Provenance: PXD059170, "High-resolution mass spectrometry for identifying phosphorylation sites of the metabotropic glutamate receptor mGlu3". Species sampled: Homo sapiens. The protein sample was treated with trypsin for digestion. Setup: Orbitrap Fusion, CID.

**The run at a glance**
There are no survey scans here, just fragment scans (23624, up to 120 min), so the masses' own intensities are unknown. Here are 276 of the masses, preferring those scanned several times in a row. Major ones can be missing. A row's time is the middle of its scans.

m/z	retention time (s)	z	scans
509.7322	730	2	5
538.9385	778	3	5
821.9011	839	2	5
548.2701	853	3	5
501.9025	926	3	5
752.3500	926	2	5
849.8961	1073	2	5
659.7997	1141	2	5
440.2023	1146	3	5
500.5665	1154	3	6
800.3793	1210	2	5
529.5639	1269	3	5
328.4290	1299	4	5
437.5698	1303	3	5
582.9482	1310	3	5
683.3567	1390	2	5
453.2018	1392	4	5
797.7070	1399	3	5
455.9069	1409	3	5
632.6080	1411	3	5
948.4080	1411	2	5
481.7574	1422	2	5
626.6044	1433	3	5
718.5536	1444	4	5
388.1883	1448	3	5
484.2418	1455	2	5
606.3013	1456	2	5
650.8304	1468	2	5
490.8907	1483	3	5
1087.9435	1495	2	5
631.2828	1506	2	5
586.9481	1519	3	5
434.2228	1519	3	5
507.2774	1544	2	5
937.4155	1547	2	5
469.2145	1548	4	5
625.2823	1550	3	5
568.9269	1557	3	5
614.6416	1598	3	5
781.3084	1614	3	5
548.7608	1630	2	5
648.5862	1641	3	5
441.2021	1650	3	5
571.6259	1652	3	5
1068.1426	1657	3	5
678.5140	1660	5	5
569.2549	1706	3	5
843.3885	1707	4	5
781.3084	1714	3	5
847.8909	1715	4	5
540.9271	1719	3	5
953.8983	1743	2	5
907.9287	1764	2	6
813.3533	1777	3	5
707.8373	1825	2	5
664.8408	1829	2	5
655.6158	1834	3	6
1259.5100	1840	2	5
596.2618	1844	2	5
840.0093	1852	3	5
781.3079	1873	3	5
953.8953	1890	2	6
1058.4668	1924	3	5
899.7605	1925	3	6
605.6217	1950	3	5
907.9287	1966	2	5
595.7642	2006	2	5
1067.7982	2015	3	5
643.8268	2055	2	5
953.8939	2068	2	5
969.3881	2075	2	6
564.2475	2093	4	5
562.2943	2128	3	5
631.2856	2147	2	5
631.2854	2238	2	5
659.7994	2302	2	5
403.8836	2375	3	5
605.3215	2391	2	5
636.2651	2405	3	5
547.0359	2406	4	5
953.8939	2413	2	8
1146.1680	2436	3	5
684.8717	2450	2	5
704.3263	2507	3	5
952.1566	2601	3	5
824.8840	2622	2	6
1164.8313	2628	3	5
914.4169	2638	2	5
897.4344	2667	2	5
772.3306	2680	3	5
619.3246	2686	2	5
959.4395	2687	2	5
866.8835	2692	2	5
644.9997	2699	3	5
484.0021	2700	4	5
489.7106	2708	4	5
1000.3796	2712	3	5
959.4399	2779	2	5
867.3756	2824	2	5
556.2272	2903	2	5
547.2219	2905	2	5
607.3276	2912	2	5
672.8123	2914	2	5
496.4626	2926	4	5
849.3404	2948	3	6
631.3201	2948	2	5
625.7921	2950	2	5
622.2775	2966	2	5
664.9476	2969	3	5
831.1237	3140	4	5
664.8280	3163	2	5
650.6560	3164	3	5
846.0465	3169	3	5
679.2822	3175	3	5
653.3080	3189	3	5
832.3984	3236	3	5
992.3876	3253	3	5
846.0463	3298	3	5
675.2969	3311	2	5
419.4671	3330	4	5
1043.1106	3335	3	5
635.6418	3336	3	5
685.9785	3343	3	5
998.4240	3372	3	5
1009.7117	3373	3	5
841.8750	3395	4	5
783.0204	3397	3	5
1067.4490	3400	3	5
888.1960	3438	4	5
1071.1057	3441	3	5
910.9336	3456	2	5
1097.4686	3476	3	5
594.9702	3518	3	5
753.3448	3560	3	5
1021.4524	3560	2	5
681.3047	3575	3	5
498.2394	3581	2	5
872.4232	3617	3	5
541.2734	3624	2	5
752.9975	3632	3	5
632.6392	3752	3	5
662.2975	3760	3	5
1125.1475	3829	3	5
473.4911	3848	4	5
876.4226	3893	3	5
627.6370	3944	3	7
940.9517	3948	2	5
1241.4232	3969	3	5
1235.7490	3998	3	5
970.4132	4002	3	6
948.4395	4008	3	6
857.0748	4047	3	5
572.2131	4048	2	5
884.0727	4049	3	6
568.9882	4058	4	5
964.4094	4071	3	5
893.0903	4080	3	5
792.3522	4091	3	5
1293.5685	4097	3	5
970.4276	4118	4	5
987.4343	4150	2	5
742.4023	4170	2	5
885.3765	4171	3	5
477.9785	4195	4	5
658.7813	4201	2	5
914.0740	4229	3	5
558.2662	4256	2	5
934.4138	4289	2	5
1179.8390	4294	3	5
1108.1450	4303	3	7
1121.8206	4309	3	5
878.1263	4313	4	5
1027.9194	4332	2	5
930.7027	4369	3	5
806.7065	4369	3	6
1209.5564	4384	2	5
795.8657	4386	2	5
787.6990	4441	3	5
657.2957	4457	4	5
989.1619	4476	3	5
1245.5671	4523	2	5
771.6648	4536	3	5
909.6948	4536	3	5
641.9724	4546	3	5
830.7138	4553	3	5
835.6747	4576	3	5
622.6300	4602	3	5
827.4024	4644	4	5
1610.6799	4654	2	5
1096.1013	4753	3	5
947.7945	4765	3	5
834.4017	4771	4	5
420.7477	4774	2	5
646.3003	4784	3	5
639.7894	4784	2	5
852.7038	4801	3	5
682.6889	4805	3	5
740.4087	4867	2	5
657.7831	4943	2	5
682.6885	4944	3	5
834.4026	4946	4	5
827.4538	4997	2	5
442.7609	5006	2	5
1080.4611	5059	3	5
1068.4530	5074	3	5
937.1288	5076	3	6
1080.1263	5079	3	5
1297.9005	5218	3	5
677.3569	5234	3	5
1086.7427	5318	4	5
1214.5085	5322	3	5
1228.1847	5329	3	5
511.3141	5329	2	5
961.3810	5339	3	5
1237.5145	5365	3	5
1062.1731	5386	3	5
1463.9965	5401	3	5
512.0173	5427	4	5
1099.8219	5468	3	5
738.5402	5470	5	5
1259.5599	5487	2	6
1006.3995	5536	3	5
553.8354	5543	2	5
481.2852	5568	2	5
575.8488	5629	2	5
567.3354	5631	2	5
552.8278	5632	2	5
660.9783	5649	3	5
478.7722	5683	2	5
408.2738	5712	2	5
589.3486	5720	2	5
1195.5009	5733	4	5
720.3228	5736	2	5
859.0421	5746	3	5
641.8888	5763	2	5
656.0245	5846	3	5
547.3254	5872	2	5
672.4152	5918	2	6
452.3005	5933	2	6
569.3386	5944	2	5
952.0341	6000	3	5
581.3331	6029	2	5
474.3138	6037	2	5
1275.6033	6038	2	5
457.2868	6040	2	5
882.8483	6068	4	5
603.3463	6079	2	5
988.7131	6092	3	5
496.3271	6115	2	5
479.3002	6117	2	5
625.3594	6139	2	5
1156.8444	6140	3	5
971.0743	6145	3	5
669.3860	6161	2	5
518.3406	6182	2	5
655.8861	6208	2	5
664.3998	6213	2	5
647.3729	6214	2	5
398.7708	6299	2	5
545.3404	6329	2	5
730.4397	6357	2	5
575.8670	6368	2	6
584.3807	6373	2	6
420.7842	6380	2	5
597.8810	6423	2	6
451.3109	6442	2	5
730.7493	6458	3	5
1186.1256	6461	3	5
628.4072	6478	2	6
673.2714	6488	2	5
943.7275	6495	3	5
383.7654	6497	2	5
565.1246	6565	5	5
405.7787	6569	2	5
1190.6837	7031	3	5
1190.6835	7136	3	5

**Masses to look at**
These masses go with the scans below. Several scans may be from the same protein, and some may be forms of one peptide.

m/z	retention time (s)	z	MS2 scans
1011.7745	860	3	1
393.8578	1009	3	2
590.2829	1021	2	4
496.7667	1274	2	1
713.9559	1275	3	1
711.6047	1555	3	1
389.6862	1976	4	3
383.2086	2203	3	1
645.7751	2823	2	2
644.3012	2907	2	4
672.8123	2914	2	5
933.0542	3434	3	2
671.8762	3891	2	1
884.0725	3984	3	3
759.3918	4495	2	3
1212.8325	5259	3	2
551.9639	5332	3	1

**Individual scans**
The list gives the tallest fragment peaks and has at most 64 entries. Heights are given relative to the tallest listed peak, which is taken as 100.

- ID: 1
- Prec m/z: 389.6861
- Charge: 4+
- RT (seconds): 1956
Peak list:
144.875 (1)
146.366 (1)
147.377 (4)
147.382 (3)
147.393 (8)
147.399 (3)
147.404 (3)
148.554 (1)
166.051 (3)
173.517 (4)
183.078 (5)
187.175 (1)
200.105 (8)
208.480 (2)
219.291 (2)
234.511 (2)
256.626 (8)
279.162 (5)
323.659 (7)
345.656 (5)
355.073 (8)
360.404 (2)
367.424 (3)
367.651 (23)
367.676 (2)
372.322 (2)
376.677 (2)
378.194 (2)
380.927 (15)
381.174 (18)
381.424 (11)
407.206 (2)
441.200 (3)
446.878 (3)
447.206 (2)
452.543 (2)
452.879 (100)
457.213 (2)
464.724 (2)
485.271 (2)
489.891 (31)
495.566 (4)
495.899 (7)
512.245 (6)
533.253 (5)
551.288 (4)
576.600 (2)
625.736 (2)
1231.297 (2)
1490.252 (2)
Match: AQYQHDTSLPHCR, probability 99%
Annotated peaks: y4 512.245 | y4^2 256.626 | y7^2 407.206 | y8^2 464.724 | y9^2 533.253 | y11^3 452.879 | y12^3 495.566 | b2 200.105 | b2-17 183.078 | y12^3 M+1 495.899

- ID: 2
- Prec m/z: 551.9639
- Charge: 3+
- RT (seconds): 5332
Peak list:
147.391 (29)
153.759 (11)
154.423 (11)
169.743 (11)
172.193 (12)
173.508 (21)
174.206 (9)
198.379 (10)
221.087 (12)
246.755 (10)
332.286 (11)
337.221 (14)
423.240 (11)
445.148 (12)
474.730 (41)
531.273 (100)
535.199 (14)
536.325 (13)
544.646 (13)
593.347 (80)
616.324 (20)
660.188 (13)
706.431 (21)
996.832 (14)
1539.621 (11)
Match: YGREDLDVLGLTFR, probability 70%; YGRDDLEVIGLTFR, probability 15%
Annotated peaks, assuming the first: y3 423.240 | y4 536.325 | y5 593.347 | y6 706.431 | b8^2 474.730 | b9^2 531.273 | b11^2 616.324

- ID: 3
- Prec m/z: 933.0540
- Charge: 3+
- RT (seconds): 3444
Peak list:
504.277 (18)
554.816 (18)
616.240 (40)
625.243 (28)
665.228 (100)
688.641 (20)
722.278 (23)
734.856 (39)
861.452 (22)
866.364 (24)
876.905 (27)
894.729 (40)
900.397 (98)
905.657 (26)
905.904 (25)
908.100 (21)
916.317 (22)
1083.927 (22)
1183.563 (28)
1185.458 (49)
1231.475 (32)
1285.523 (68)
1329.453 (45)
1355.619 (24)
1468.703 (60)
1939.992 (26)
Match: VESLSDGSSHIAGDLPS[+79.9663]DEDEGEDEK, probability 60%
Annotated peaks: y11 1329.453 | y11^2 665.228 | y20^2 1083.927 | b12 1183.563 | b14 1355.619 | b15 1468.703 | b15^2 734.856 | y11-98 1231.475 | y11-98^2 616.240 | precursor-98^3 900.397

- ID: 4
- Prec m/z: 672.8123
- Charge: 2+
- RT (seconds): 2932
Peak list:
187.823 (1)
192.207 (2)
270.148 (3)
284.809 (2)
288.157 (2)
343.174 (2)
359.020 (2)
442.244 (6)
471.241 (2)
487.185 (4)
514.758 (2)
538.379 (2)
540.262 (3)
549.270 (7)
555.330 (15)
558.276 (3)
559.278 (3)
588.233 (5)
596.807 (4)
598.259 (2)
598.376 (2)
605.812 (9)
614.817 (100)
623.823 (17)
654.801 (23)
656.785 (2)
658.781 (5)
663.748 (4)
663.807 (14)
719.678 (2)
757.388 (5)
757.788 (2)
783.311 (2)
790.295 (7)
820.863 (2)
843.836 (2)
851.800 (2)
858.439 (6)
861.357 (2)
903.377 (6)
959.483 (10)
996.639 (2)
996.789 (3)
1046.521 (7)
Match: GREVLDSTTSS[+79.9663]L, probability 65%; GREVLDSTTS[+79.9663]SL, probability 25%
Annotated peaks, assuming the first: y4 487.185 | y5 588.233 | y7 790.295 | y8 903.377 | b3 343.174 | b4 442.244 | b5 555.330 | b7 757.388 | b8 858.439 | b9 959.483 | b10 1046.521 | y3-98 288.157 | b9-18^2 471.241 | b10-18^2 514.758 | b11-98^2 558.276 | b11-18^2 598.259 | precursor-98^2 623.823 | precursor-18^2 663.807

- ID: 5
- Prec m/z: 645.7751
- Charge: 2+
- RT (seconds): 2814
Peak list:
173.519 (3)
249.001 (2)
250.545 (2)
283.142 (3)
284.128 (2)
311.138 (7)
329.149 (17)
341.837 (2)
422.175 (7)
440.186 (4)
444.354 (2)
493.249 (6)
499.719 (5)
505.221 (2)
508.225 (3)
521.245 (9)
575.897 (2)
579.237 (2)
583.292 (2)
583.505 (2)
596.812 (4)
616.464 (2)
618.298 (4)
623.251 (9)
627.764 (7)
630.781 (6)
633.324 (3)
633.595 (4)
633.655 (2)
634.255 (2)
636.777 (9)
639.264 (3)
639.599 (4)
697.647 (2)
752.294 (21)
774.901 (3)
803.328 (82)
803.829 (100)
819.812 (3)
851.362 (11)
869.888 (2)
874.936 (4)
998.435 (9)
Match: EYFVEDTECR, probability 99%
Annotated peaks: y4 508.225 | y5 623.251 | y6 752.294 | y7 851.362 | y8 998.435 | y8^2 499.719 | b3 440.186 | b3-18 422.175 | b4-18 521.245

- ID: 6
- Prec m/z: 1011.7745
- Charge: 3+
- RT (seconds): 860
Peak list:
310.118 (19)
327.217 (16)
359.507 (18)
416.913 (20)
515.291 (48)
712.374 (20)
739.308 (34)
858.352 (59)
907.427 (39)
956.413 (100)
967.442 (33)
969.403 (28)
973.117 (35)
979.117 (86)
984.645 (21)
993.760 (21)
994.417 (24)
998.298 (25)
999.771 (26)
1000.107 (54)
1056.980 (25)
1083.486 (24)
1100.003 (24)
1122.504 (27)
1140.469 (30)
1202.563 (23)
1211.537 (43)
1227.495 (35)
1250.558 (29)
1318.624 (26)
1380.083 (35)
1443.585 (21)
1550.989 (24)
Match: ESSTESSQSAKPVSGQDTSGNTEGS[+79.9663]PAAEK, probability 90%
Annotated peaks: y5 515.291 | y7 739.308 | y9 969.403 | y11 1140.469 | y12 1227.495 | y14 1443.585 | y17^2 858.352 | y19^2 956.413 | y25^2 1250.558 | b11 1122.504 | b13 1318.624 | b22^2 1083.486 | y19-98^2 907.427 | precursor-98^3 979.117

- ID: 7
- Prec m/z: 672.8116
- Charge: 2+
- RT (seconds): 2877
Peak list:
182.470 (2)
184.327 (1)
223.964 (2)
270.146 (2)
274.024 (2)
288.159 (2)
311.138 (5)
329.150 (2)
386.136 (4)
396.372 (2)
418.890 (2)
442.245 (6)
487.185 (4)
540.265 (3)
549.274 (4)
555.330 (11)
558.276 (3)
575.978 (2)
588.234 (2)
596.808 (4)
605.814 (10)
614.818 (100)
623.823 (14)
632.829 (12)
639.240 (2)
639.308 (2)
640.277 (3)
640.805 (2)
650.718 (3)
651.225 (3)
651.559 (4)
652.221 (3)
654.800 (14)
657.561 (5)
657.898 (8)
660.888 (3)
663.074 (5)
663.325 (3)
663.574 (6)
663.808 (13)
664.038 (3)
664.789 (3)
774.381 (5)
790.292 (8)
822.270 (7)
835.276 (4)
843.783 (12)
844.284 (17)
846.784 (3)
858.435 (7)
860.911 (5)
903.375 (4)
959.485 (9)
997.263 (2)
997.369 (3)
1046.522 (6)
Match: GREVLDSTTSS[+79.9663]L, probability 90%; GREVLDSTTS[+79.9663]SL, probability 5%
Annotated peaks, assuming the first: y3 386.136 | y4 487.185 | y5 588.234 | y7 790.292 | y8 903.375 | b4 442.245 | b5 555.330 | b8 858.435 | b9 959.485 | b10 1046.522 | y3-98 288.159 | b11-98^2 558.276 | precursor-98^2 623.823 | precursor-18^2 663.808

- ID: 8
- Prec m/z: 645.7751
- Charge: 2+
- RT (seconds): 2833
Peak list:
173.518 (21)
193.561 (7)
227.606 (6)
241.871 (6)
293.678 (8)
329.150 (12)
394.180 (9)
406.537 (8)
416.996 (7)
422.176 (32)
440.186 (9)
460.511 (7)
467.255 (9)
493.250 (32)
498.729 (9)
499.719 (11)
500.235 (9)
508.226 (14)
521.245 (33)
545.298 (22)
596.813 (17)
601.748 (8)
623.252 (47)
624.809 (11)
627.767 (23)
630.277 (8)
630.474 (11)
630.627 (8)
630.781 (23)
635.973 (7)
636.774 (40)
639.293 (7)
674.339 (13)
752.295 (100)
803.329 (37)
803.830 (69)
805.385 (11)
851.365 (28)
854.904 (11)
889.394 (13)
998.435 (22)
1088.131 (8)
The same precursor as scan 5 and at about the same time. Shared peaks include that scan's b3, y4, y5, y6, y7, y8 and y8^2.
Match: EYFVEDTECR, probability 99%
Annotated peaks: y4 508.226 | y5 623.252 | y6 752.295 | y7 851.365 | y8 998.435 | y8^2 499.719 | b3 440.186 | b3-18 422.176 | b4-18 521.245 | precursor-18^2 636.774

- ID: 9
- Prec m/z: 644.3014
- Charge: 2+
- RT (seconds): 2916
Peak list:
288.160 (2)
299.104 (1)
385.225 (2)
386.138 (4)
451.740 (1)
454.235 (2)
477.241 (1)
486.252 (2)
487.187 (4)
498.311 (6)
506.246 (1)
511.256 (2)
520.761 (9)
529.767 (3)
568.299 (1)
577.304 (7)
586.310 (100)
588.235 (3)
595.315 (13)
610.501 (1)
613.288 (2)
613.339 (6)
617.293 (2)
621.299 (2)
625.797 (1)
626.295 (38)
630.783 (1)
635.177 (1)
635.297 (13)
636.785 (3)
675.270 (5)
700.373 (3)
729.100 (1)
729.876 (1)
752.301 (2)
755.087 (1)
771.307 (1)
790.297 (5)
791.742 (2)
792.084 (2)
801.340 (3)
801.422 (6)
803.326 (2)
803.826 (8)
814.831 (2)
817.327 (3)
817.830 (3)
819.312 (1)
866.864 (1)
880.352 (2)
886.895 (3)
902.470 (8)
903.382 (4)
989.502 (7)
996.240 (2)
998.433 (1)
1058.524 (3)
Against scan 7, the neutral mass is about 57.02 Da lighter. The peaks in common include scan 7's y3, y4, y5, y7 and y8. Shifted by that mass: scan 7's b4 to 385.225 (b3 here), b5 to 498.311 (b4 here), b8 to 801.422 (b7 here), b9 to 902.470 (b8 here), b10 to 989.502 (b9 here).
Match: REVLDSTTSS[+79.9663]L, probability 95%; REVLDSTTS[+79.9663]SL, probability 5%
Annotated peaks, assuming the first: y2 299.104 | y3 386.138 | y4 487.187 | y5 588.235 | y6 675.270 | y7 790.297 | y8 903.382 | b3 385.225 | b4 498.311 | b5 613.339 | b6 700.373 | b7 801.422 | b8 902.470 | b8^2 451.740 | b9 989.502 | y3-98 288.160 | b9-18^2 486.252 | b10-98 1058.524 | b10-98^2 529.767 | precursor-98^2 595.315 | precursor-18^2 635.297

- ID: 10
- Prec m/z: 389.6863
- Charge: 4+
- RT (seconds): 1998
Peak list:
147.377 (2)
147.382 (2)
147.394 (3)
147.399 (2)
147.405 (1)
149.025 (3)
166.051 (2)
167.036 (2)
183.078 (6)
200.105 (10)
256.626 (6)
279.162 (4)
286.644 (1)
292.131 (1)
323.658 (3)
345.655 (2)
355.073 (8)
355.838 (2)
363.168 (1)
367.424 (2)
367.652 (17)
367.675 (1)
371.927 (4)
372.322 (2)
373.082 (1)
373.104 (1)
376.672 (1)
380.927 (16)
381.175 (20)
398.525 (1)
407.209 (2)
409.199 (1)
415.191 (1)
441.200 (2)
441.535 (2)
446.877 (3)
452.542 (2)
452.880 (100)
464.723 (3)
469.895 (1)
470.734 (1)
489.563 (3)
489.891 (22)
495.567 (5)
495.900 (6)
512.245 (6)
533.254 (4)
The same precursor as scan 1. Shared peaks include scan 1's b2, y4, y4^2, y7^2, y8^2, y9^2, y11^3 and y12^3.
Match: AQYQHDTSLPHCR, probability 99%
Annotated peaks: y3 415.191 | y4 512.245 | y4^2 256.626 | y7^2 407.209 | y8^2 464.723 | y9^2 533.254 | y9^3 355.838 | y10^3 398.525 | y11^3 452.880 | y12^3 495.567 | y12^4 371.927 | b2 200.105 | b3 363.168 | b2-17 183.078 | int(QY) 292.131 | y12^3 M+1 495.900

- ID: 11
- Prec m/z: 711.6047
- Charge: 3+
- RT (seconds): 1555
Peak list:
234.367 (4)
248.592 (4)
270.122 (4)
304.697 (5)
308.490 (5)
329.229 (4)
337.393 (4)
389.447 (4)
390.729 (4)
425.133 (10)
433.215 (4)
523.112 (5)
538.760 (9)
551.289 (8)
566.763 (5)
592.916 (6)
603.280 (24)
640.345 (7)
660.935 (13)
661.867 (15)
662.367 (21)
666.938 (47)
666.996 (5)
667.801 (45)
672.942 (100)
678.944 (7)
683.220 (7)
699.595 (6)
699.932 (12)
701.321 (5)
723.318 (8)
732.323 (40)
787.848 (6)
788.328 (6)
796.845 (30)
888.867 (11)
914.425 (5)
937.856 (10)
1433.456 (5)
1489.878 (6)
Match: EES[+79.9663]DEEEEDDEESGRLR, probability 90%
Annotated peaks: y9^2 538.760 | y10^2 603.280 | y11^2 667.801 | y12^2 732.323 | y13^2 796.845 | y15^2 937.856 | y12-18^2 723.318 | y13-17^2 788.328 | y15-98^2 888.867 | b4-18 523.112 | precursor-98^3 678.944

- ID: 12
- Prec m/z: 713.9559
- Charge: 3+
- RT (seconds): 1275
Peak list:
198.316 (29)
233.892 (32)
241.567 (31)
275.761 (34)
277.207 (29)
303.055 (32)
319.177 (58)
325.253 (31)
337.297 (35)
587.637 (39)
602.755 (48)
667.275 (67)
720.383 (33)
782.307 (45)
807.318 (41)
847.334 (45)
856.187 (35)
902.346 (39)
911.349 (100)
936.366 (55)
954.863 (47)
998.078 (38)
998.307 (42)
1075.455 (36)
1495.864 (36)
Match: DIKEESDEEEEDDEESGR, probability 90%
Annotated peaks: y3 319.177 | y7 807.318 | y8 936.366 | b9 1075.455 | b10^2 602.755 | b11^2 667.275 | b13^2 782.307 | b15^2 911.349 | b16^2 954.863 | b15-18^2 902.346

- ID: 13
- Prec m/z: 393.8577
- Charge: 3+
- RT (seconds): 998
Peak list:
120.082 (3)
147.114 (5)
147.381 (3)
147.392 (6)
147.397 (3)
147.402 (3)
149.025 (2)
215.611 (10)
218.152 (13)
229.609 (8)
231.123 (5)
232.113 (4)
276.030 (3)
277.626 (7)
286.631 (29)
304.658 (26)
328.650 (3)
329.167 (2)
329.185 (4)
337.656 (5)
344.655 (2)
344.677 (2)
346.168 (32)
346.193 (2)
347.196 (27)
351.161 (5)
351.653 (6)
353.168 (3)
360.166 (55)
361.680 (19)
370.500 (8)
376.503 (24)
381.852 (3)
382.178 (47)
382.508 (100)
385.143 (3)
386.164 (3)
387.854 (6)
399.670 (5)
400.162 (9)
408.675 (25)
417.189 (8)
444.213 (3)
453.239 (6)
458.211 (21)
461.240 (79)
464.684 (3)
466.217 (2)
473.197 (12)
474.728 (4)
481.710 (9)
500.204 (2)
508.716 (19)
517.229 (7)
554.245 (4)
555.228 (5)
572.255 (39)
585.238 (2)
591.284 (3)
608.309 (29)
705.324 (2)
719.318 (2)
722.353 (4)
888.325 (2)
Match: KCPENFNEAK, probability 99%
Annotated peaks: y1 147.114 | y2 218.152 | y3 347.196 | y4 461.240 | y4^2 231.123 | y5 608.309 | y5^2 304.658 | y6 722.353 | y6^2 361.680 | y8^2 474.728 | b2 232.113 | b3 329.167 | b4 458.211 | b4^2 229.609 | b5 572.255 | b5^2 286.631 | b6 719.318 | b6^2 360.166 | b7^2 417.189 | b8^2 481.710 | b9^2 517.229 | y3-18 329.185 | y4-17 444.213 | y5-17 591.284 | y6-17 705.324 | y6-17^2 353.168 | y8-17^2 466.217 | b5-18 554.245 | b5-17 555.228 | b5-18^2 277.626 | b6-18^2 351.161 | b6-17^2 351.653 | b7-17^2 408.675 | b8-17^2 473.197 | b9-17^2 508.716 | precursor-18^3 387.854 | F immonium 120.082

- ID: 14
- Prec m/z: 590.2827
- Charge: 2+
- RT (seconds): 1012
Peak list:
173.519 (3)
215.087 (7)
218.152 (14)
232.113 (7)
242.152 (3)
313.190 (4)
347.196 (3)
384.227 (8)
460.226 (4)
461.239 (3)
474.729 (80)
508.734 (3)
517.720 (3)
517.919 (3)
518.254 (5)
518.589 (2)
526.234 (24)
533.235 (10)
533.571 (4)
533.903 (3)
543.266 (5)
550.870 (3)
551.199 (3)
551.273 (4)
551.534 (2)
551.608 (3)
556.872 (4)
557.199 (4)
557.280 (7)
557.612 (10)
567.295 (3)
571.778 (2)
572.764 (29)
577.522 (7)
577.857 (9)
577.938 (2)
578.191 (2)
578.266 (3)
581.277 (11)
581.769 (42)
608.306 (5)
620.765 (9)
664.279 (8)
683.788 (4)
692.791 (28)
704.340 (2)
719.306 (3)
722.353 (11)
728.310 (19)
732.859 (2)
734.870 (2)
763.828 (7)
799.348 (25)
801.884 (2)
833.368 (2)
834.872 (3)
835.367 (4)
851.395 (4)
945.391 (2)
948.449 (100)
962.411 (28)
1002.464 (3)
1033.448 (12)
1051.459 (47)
Same neutral mass as scan 13, in a different charge state and at about the same time. Shared peaks include that scan's b2, y2, y3, y4, y5, y6 and y8^2.
Match: KCPENFNEAK, probability 99%
Annotated peaks: y2 218.152 | y3 347.196 | y4 461.239 | y5 608.306 | y6 722.353 | y7 851.395 | y8 948.449 | y8^2 474.729 | y9 1051.459 | y9^2 526.234 | b2 232.113 | b7 833.368 | b8 962.411 | b9 1033.448 | y6-18 704.340 | y9-17^2 517.720 | b2-17 215.087 | b8-17 945.391 | precursor-18^2 581.277 | precursor-17^2 581.769

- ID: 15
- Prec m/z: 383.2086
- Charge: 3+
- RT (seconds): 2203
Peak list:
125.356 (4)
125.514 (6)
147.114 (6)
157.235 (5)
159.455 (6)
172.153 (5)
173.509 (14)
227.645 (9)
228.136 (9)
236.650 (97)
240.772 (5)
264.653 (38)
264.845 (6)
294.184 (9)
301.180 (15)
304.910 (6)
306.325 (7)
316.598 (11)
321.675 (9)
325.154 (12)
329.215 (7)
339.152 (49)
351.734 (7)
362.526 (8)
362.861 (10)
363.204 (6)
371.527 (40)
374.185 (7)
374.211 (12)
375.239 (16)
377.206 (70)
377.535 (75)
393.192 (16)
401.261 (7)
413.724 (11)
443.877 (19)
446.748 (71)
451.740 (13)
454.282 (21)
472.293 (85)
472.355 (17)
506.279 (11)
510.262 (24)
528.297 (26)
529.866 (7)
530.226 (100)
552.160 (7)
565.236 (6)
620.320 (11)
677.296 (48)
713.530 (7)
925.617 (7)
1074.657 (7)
Match: [+27.9949]-NIHINPHFK, probability 75%
Annotated peaks: y1 147.114 | y2 294.184 | y4 528.297 | y4^2 264.653 | y5^2 321.675 | y7^2 446.748 | b3 393.192 | b4 506.279 | b5 620.320 | a2 228.136 | precursor-18^3 377.206 | precursor-17^3 377.535

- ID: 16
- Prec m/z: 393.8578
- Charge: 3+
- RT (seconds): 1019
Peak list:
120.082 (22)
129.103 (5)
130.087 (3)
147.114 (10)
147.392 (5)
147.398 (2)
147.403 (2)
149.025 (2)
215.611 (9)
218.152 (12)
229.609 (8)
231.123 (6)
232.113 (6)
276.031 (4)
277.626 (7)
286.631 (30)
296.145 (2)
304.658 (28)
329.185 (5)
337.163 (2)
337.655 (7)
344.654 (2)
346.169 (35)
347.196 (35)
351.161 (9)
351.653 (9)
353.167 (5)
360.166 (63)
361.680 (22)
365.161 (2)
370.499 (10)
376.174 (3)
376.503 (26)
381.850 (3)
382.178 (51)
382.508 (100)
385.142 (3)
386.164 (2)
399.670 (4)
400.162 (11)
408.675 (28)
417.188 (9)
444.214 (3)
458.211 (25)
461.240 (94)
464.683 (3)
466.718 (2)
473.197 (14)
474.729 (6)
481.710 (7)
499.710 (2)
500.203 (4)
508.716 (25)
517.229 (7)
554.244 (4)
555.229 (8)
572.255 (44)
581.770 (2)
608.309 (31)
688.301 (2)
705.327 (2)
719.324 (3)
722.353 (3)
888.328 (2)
Same precursor as scan 13 and at about the same time. Recurring here: that scan's y3, y4, y4^2, y5, y5^2, y6, y6^2 and y8^2.
Match: KCPENFNEAK, probability 99%
Annotated peaks: y1 147.114 | y2 218.152 | y3 347.196 | y4 461.240 | y4^2 231.123 | y5 608.309 | y5^2 304.658 | y6 722.353 | y6^2 361.680 | y8^2 474.729 | b2 232.113 | b4 458.211 | b4^2 229.609 | b5 572.255 | b5^2 286.631 | b6 719.324 | b6^2 360.166 | b7^2 417.188 | b8^2 481.710 | b9^2 517.229 | y1-18 129.103 | y1-17 130.087 | y3-18 329.185 | y4-17 444.214 | y5-17^2 296.145 | y6-17 705.327 | y6-17^2 353.167 | b5-18 554.244 | b5-17 555.229 | b5-18^2 277.626 | b6-18^2 351.161 | b6-17^2 351.653 | b7-17^2 408.675 | b8-17^2 473.197 | b9-17^2 508.716 | F immonium 120.082

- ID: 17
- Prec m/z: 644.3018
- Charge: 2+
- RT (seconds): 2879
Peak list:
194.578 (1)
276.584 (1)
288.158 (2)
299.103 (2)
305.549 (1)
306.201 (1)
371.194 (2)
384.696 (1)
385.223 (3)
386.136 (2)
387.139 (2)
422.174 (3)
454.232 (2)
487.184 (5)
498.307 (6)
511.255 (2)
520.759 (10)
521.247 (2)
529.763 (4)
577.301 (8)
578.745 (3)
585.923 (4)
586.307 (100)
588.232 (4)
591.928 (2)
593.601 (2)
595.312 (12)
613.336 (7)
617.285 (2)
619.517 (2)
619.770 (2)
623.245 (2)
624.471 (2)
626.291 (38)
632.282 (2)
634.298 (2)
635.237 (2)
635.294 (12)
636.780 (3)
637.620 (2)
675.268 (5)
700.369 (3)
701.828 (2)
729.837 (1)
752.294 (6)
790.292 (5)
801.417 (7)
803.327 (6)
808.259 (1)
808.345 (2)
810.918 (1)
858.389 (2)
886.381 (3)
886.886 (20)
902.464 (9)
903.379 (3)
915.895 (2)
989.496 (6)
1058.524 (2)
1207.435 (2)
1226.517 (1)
Same precursor as scan 9. Recurring here: that scan's b9, y2, y3, y4, y5, y6, y7 and y8.
Match: REVLDSTTSS[+79.9663]L, probability 98%
Annotated peaks: y2 299.103 | y3 386.136 | y4 487.184 | y5 588.232 | y6 675.268 | y7 790.292 | y8 903.379 | b3 385.223 | b4 498.307 | b5 613.336 | b6 700.369 | b7 801.417 | b8 902.464 | b9 989.496 | y3-98 288.158 | b10-98 1058.524 | b10-98^2 529.763 | precursor-98^2 595.312 | precursor-18^2 635.294

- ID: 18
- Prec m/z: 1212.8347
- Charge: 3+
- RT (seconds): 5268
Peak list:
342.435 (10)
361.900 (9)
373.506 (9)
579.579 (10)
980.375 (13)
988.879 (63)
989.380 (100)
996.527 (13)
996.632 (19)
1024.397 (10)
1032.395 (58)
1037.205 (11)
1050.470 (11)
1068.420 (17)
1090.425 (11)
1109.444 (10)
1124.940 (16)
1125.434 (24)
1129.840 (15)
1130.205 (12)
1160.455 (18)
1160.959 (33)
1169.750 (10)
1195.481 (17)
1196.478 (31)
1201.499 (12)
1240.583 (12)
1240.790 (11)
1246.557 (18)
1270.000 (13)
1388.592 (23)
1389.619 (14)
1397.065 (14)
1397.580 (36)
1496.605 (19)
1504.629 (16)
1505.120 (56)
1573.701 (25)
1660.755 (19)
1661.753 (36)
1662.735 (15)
Match: SSQYYSQGPTFAANASPFCDDYQDEDEETDQK, probability 60%
Annotated peaks: y16^2 988.879 | y17^2 1032.395 | y19^2 1124.940 | y20^2 1160.455 | y25^2 1397.065 | y27^2 1504.629 | b11 1246.557 | b13 1388.592 | b15 1573.701 | b16 1660.755 | y9-18 1090.425 | y12-18 1496.605 | y16-17^2 980.375 | y16^2 M+1 989.380 | y19^2 M+1 1125.434 | y20^2 M+1 1160.959 | b16 M+1 1661.753

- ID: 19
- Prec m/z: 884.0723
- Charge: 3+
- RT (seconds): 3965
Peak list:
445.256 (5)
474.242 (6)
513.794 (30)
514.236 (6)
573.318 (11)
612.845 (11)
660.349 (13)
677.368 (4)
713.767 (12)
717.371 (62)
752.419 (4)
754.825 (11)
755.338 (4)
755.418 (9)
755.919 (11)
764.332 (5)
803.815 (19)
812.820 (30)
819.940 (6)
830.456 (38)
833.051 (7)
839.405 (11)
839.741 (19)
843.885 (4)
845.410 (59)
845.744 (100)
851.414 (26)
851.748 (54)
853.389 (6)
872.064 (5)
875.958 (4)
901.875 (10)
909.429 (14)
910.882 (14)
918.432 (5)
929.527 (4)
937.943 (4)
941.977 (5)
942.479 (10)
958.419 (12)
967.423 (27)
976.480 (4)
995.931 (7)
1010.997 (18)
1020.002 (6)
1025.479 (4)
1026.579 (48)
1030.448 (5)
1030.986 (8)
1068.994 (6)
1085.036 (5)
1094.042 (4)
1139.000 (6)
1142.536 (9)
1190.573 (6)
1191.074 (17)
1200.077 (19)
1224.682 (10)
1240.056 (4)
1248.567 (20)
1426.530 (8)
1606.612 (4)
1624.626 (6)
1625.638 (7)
Match: GPPDFSS[+79.9663]DEEREPTPVLGSGAAAAGR, probability 95%
Annotated peaks: y5 445.256 | y7 573.318 | y8 660.349 | y9 717.371 | y10 830.456 | y11 929.527 | y12 1026.579 | y12^2 513.794 | y14 1224.682 | y14^2 612.845 | y15^2 677.368 | y16^2 755.418 | y17^2 819.940 | y19^2 941.977 | y20^2 1025.479 | y21^2 1068.994 | y22^2 1142.536 | y24^2 1248.567 | b5 514.236 | b12 1426.530 | b12^2 713.767 | b14 1624.626 | b14^2 812.820 | b16^2 910.882 | b17^2 967.423 | b18^2 995.931 | b22^2 1139.000 | y20-98^2 976.480 | y21-98^2 1020.002 | y24-17^2 1240.056 | b14-18 1606.612 | b14-18^2 803.815 | b16-18^2 901.875 | b17-98^2 918.432 | b17-18^2 958.419 | b19-18^2 1030.448 | precursor-98^3 851.414 | y16^2 M+1 755.919 | precursor-98^3 M+1 851.748 | y19^2 M+1 942.479 | b14 M+1 1625.638

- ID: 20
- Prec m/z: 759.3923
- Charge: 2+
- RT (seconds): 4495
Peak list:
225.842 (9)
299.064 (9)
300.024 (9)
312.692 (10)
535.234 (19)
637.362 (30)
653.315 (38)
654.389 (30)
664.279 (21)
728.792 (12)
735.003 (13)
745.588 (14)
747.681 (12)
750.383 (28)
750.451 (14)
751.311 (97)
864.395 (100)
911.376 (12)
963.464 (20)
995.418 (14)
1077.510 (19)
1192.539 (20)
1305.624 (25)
Match: VLLDNVLSEEQCR, probability 99%
Annotated peaks: y4 535.234 | y5 664.279 | y6 751.311 | y7 864.395 | y8 963.464 | y9 1077.510 | y10 1192.539 | y11 1305.624 | y11^2 653.315 | b6 654.389 | b6-17 637.362 | b7-17 750.451 | precursor-18^2 750.383

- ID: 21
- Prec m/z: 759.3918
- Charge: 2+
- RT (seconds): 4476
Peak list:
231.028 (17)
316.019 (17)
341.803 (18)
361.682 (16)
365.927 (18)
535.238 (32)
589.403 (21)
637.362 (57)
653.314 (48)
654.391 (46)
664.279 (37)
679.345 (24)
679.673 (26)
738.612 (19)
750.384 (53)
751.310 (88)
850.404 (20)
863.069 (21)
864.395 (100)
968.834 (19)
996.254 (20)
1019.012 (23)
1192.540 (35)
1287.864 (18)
The same precursor as scan 20 and at about the same time. Recurring here: scan 20's b6, y4, y5, y6, y7, y10 and y11^2.
Match: VLLDNVLSEEQCR, probability 99%
Annotated peaks: y4 535.238 | y5 664.279 | y6 751.310 | y7 864.395 | y10 1192.540 | y11^2 653.314 | b6 654.391 | b6-17 637.362 | precursor-18^2 750.384

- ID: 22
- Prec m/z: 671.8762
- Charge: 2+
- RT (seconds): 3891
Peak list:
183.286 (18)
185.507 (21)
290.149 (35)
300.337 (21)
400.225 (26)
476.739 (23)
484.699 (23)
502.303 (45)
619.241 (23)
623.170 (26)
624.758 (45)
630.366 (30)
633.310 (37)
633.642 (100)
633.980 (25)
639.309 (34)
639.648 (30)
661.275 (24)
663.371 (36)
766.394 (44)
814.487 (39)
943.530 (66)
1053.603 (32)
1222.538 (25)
Match: ATAGVEALQLVDR, probability 90%
Annotated peaks: y2 290.149 | y4 502.303 | y5 630.366 | y7 814.487 | y8 943.530 | b5 400.225 | b11 1053.603

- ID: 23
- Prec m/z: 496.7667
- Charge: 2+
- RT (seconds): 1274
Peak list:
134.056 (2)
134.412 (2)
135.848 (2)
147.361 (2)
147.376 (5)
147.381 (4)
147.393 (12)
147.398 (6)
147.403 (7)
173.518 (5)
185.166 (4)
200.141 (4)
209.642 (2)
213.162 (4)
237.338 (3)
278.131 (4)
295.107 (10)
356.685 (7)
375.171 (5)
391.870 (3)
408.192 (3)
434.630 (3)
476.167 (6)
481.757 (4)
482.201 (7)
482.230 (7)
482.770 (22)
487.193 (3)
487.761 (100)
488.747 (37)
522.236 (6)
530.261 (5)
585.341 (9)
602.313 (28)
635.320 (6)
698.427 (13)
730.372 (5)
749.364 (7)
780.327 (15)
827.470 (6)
Match: [+27.9949]-HELNINPK, probability 85%
Annotated peaks: y5 585.341 | y6 698.427 | y7 827.470 | b2 295.107 | b3 408.192 | b4 522.236 | b5 635.320 | b6 749.364 | precursor-18^2 487.761

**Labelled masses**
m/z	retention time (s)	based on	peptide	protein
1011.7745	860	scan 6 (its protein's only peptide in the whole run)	ESSTESSQSAKPVSGQDTSGNTEGS[+79.9663]PAAEK	CLCC1 (rests on one peptide)
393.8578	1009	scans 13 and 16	KCPENFNEAK	GRM3 (or a close relative)
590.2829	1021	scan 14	KCPENFNEAK	GRM3 (or a close relative)
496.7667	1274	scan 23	[+27.9949]-HELNINPK	P3H2
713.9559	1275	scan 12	DIKEESDEEEEDDEESGR	RBM33
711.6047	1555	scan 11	EES[+79.9663]DEEEEDDEESGRLR	RBM33
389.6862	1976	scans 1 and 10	AQYQHDTSLPHCR	ERCC2
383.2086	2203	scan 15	[+27.9949]-NIHINPHFK (uncertain)	RBM33, if the peptide is right
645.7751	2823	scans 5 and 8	EYFVEDTECR	P3H2
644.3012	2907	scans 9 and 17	REVLDSTTSS[+79.9663]L	GRM3
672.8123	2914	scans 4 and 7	GREVLDSTTSS[+79.9663]L (site uncertain)	GRM3
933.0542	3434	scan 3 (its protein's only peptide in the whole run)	VESLSDGSSHIAGDLPS[+79.9663]DEDEGEDEK (uncertain)	ZBTB18, if the peptide is right (rests on one peptide)
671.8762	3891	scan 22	ATAGVEALQLVDR	P3H2
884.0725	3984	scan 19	GPPDFSS[+79.9663]DEEREPTPVLGSGAAAAGR	TMPO
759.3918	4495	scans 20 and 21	VLLDNVLSEEQCR	P3H2
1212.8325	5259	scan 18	SSQYYSQGPTFAANASPFCDDYQDEDEETDQK (uncertain)	NHSL1, if the peptide is right
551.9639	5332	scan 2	YGREDLDVLGLTFR (uncertain)	-

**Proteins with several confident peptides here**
- Scans 4, 7, 9, 13, 14, 16 and 17: 3 peptides of Metabotropic glutamate receptor 3 (GRM3, Q14832). These scans cover residues 760-769 and 868-879 of its 879 residues. 1 of the peptides could also come from a close relative.
- Scans 5, 8, 20, 21, 22 and 23: 4 peptides of Prolyl 3-hydroxylase 2 (P3H2, Q8IVL5). These scans cover residues 193-205, 239-248, 465-477 and 698-705 of its 708 residues.
- Scans 11 and 12: 2 peptides of RNA-binding protein 33 (RBM33, Q96EV2). These scans cover residues 200-219 of its 1170 residues. Scan 15 may belong here too.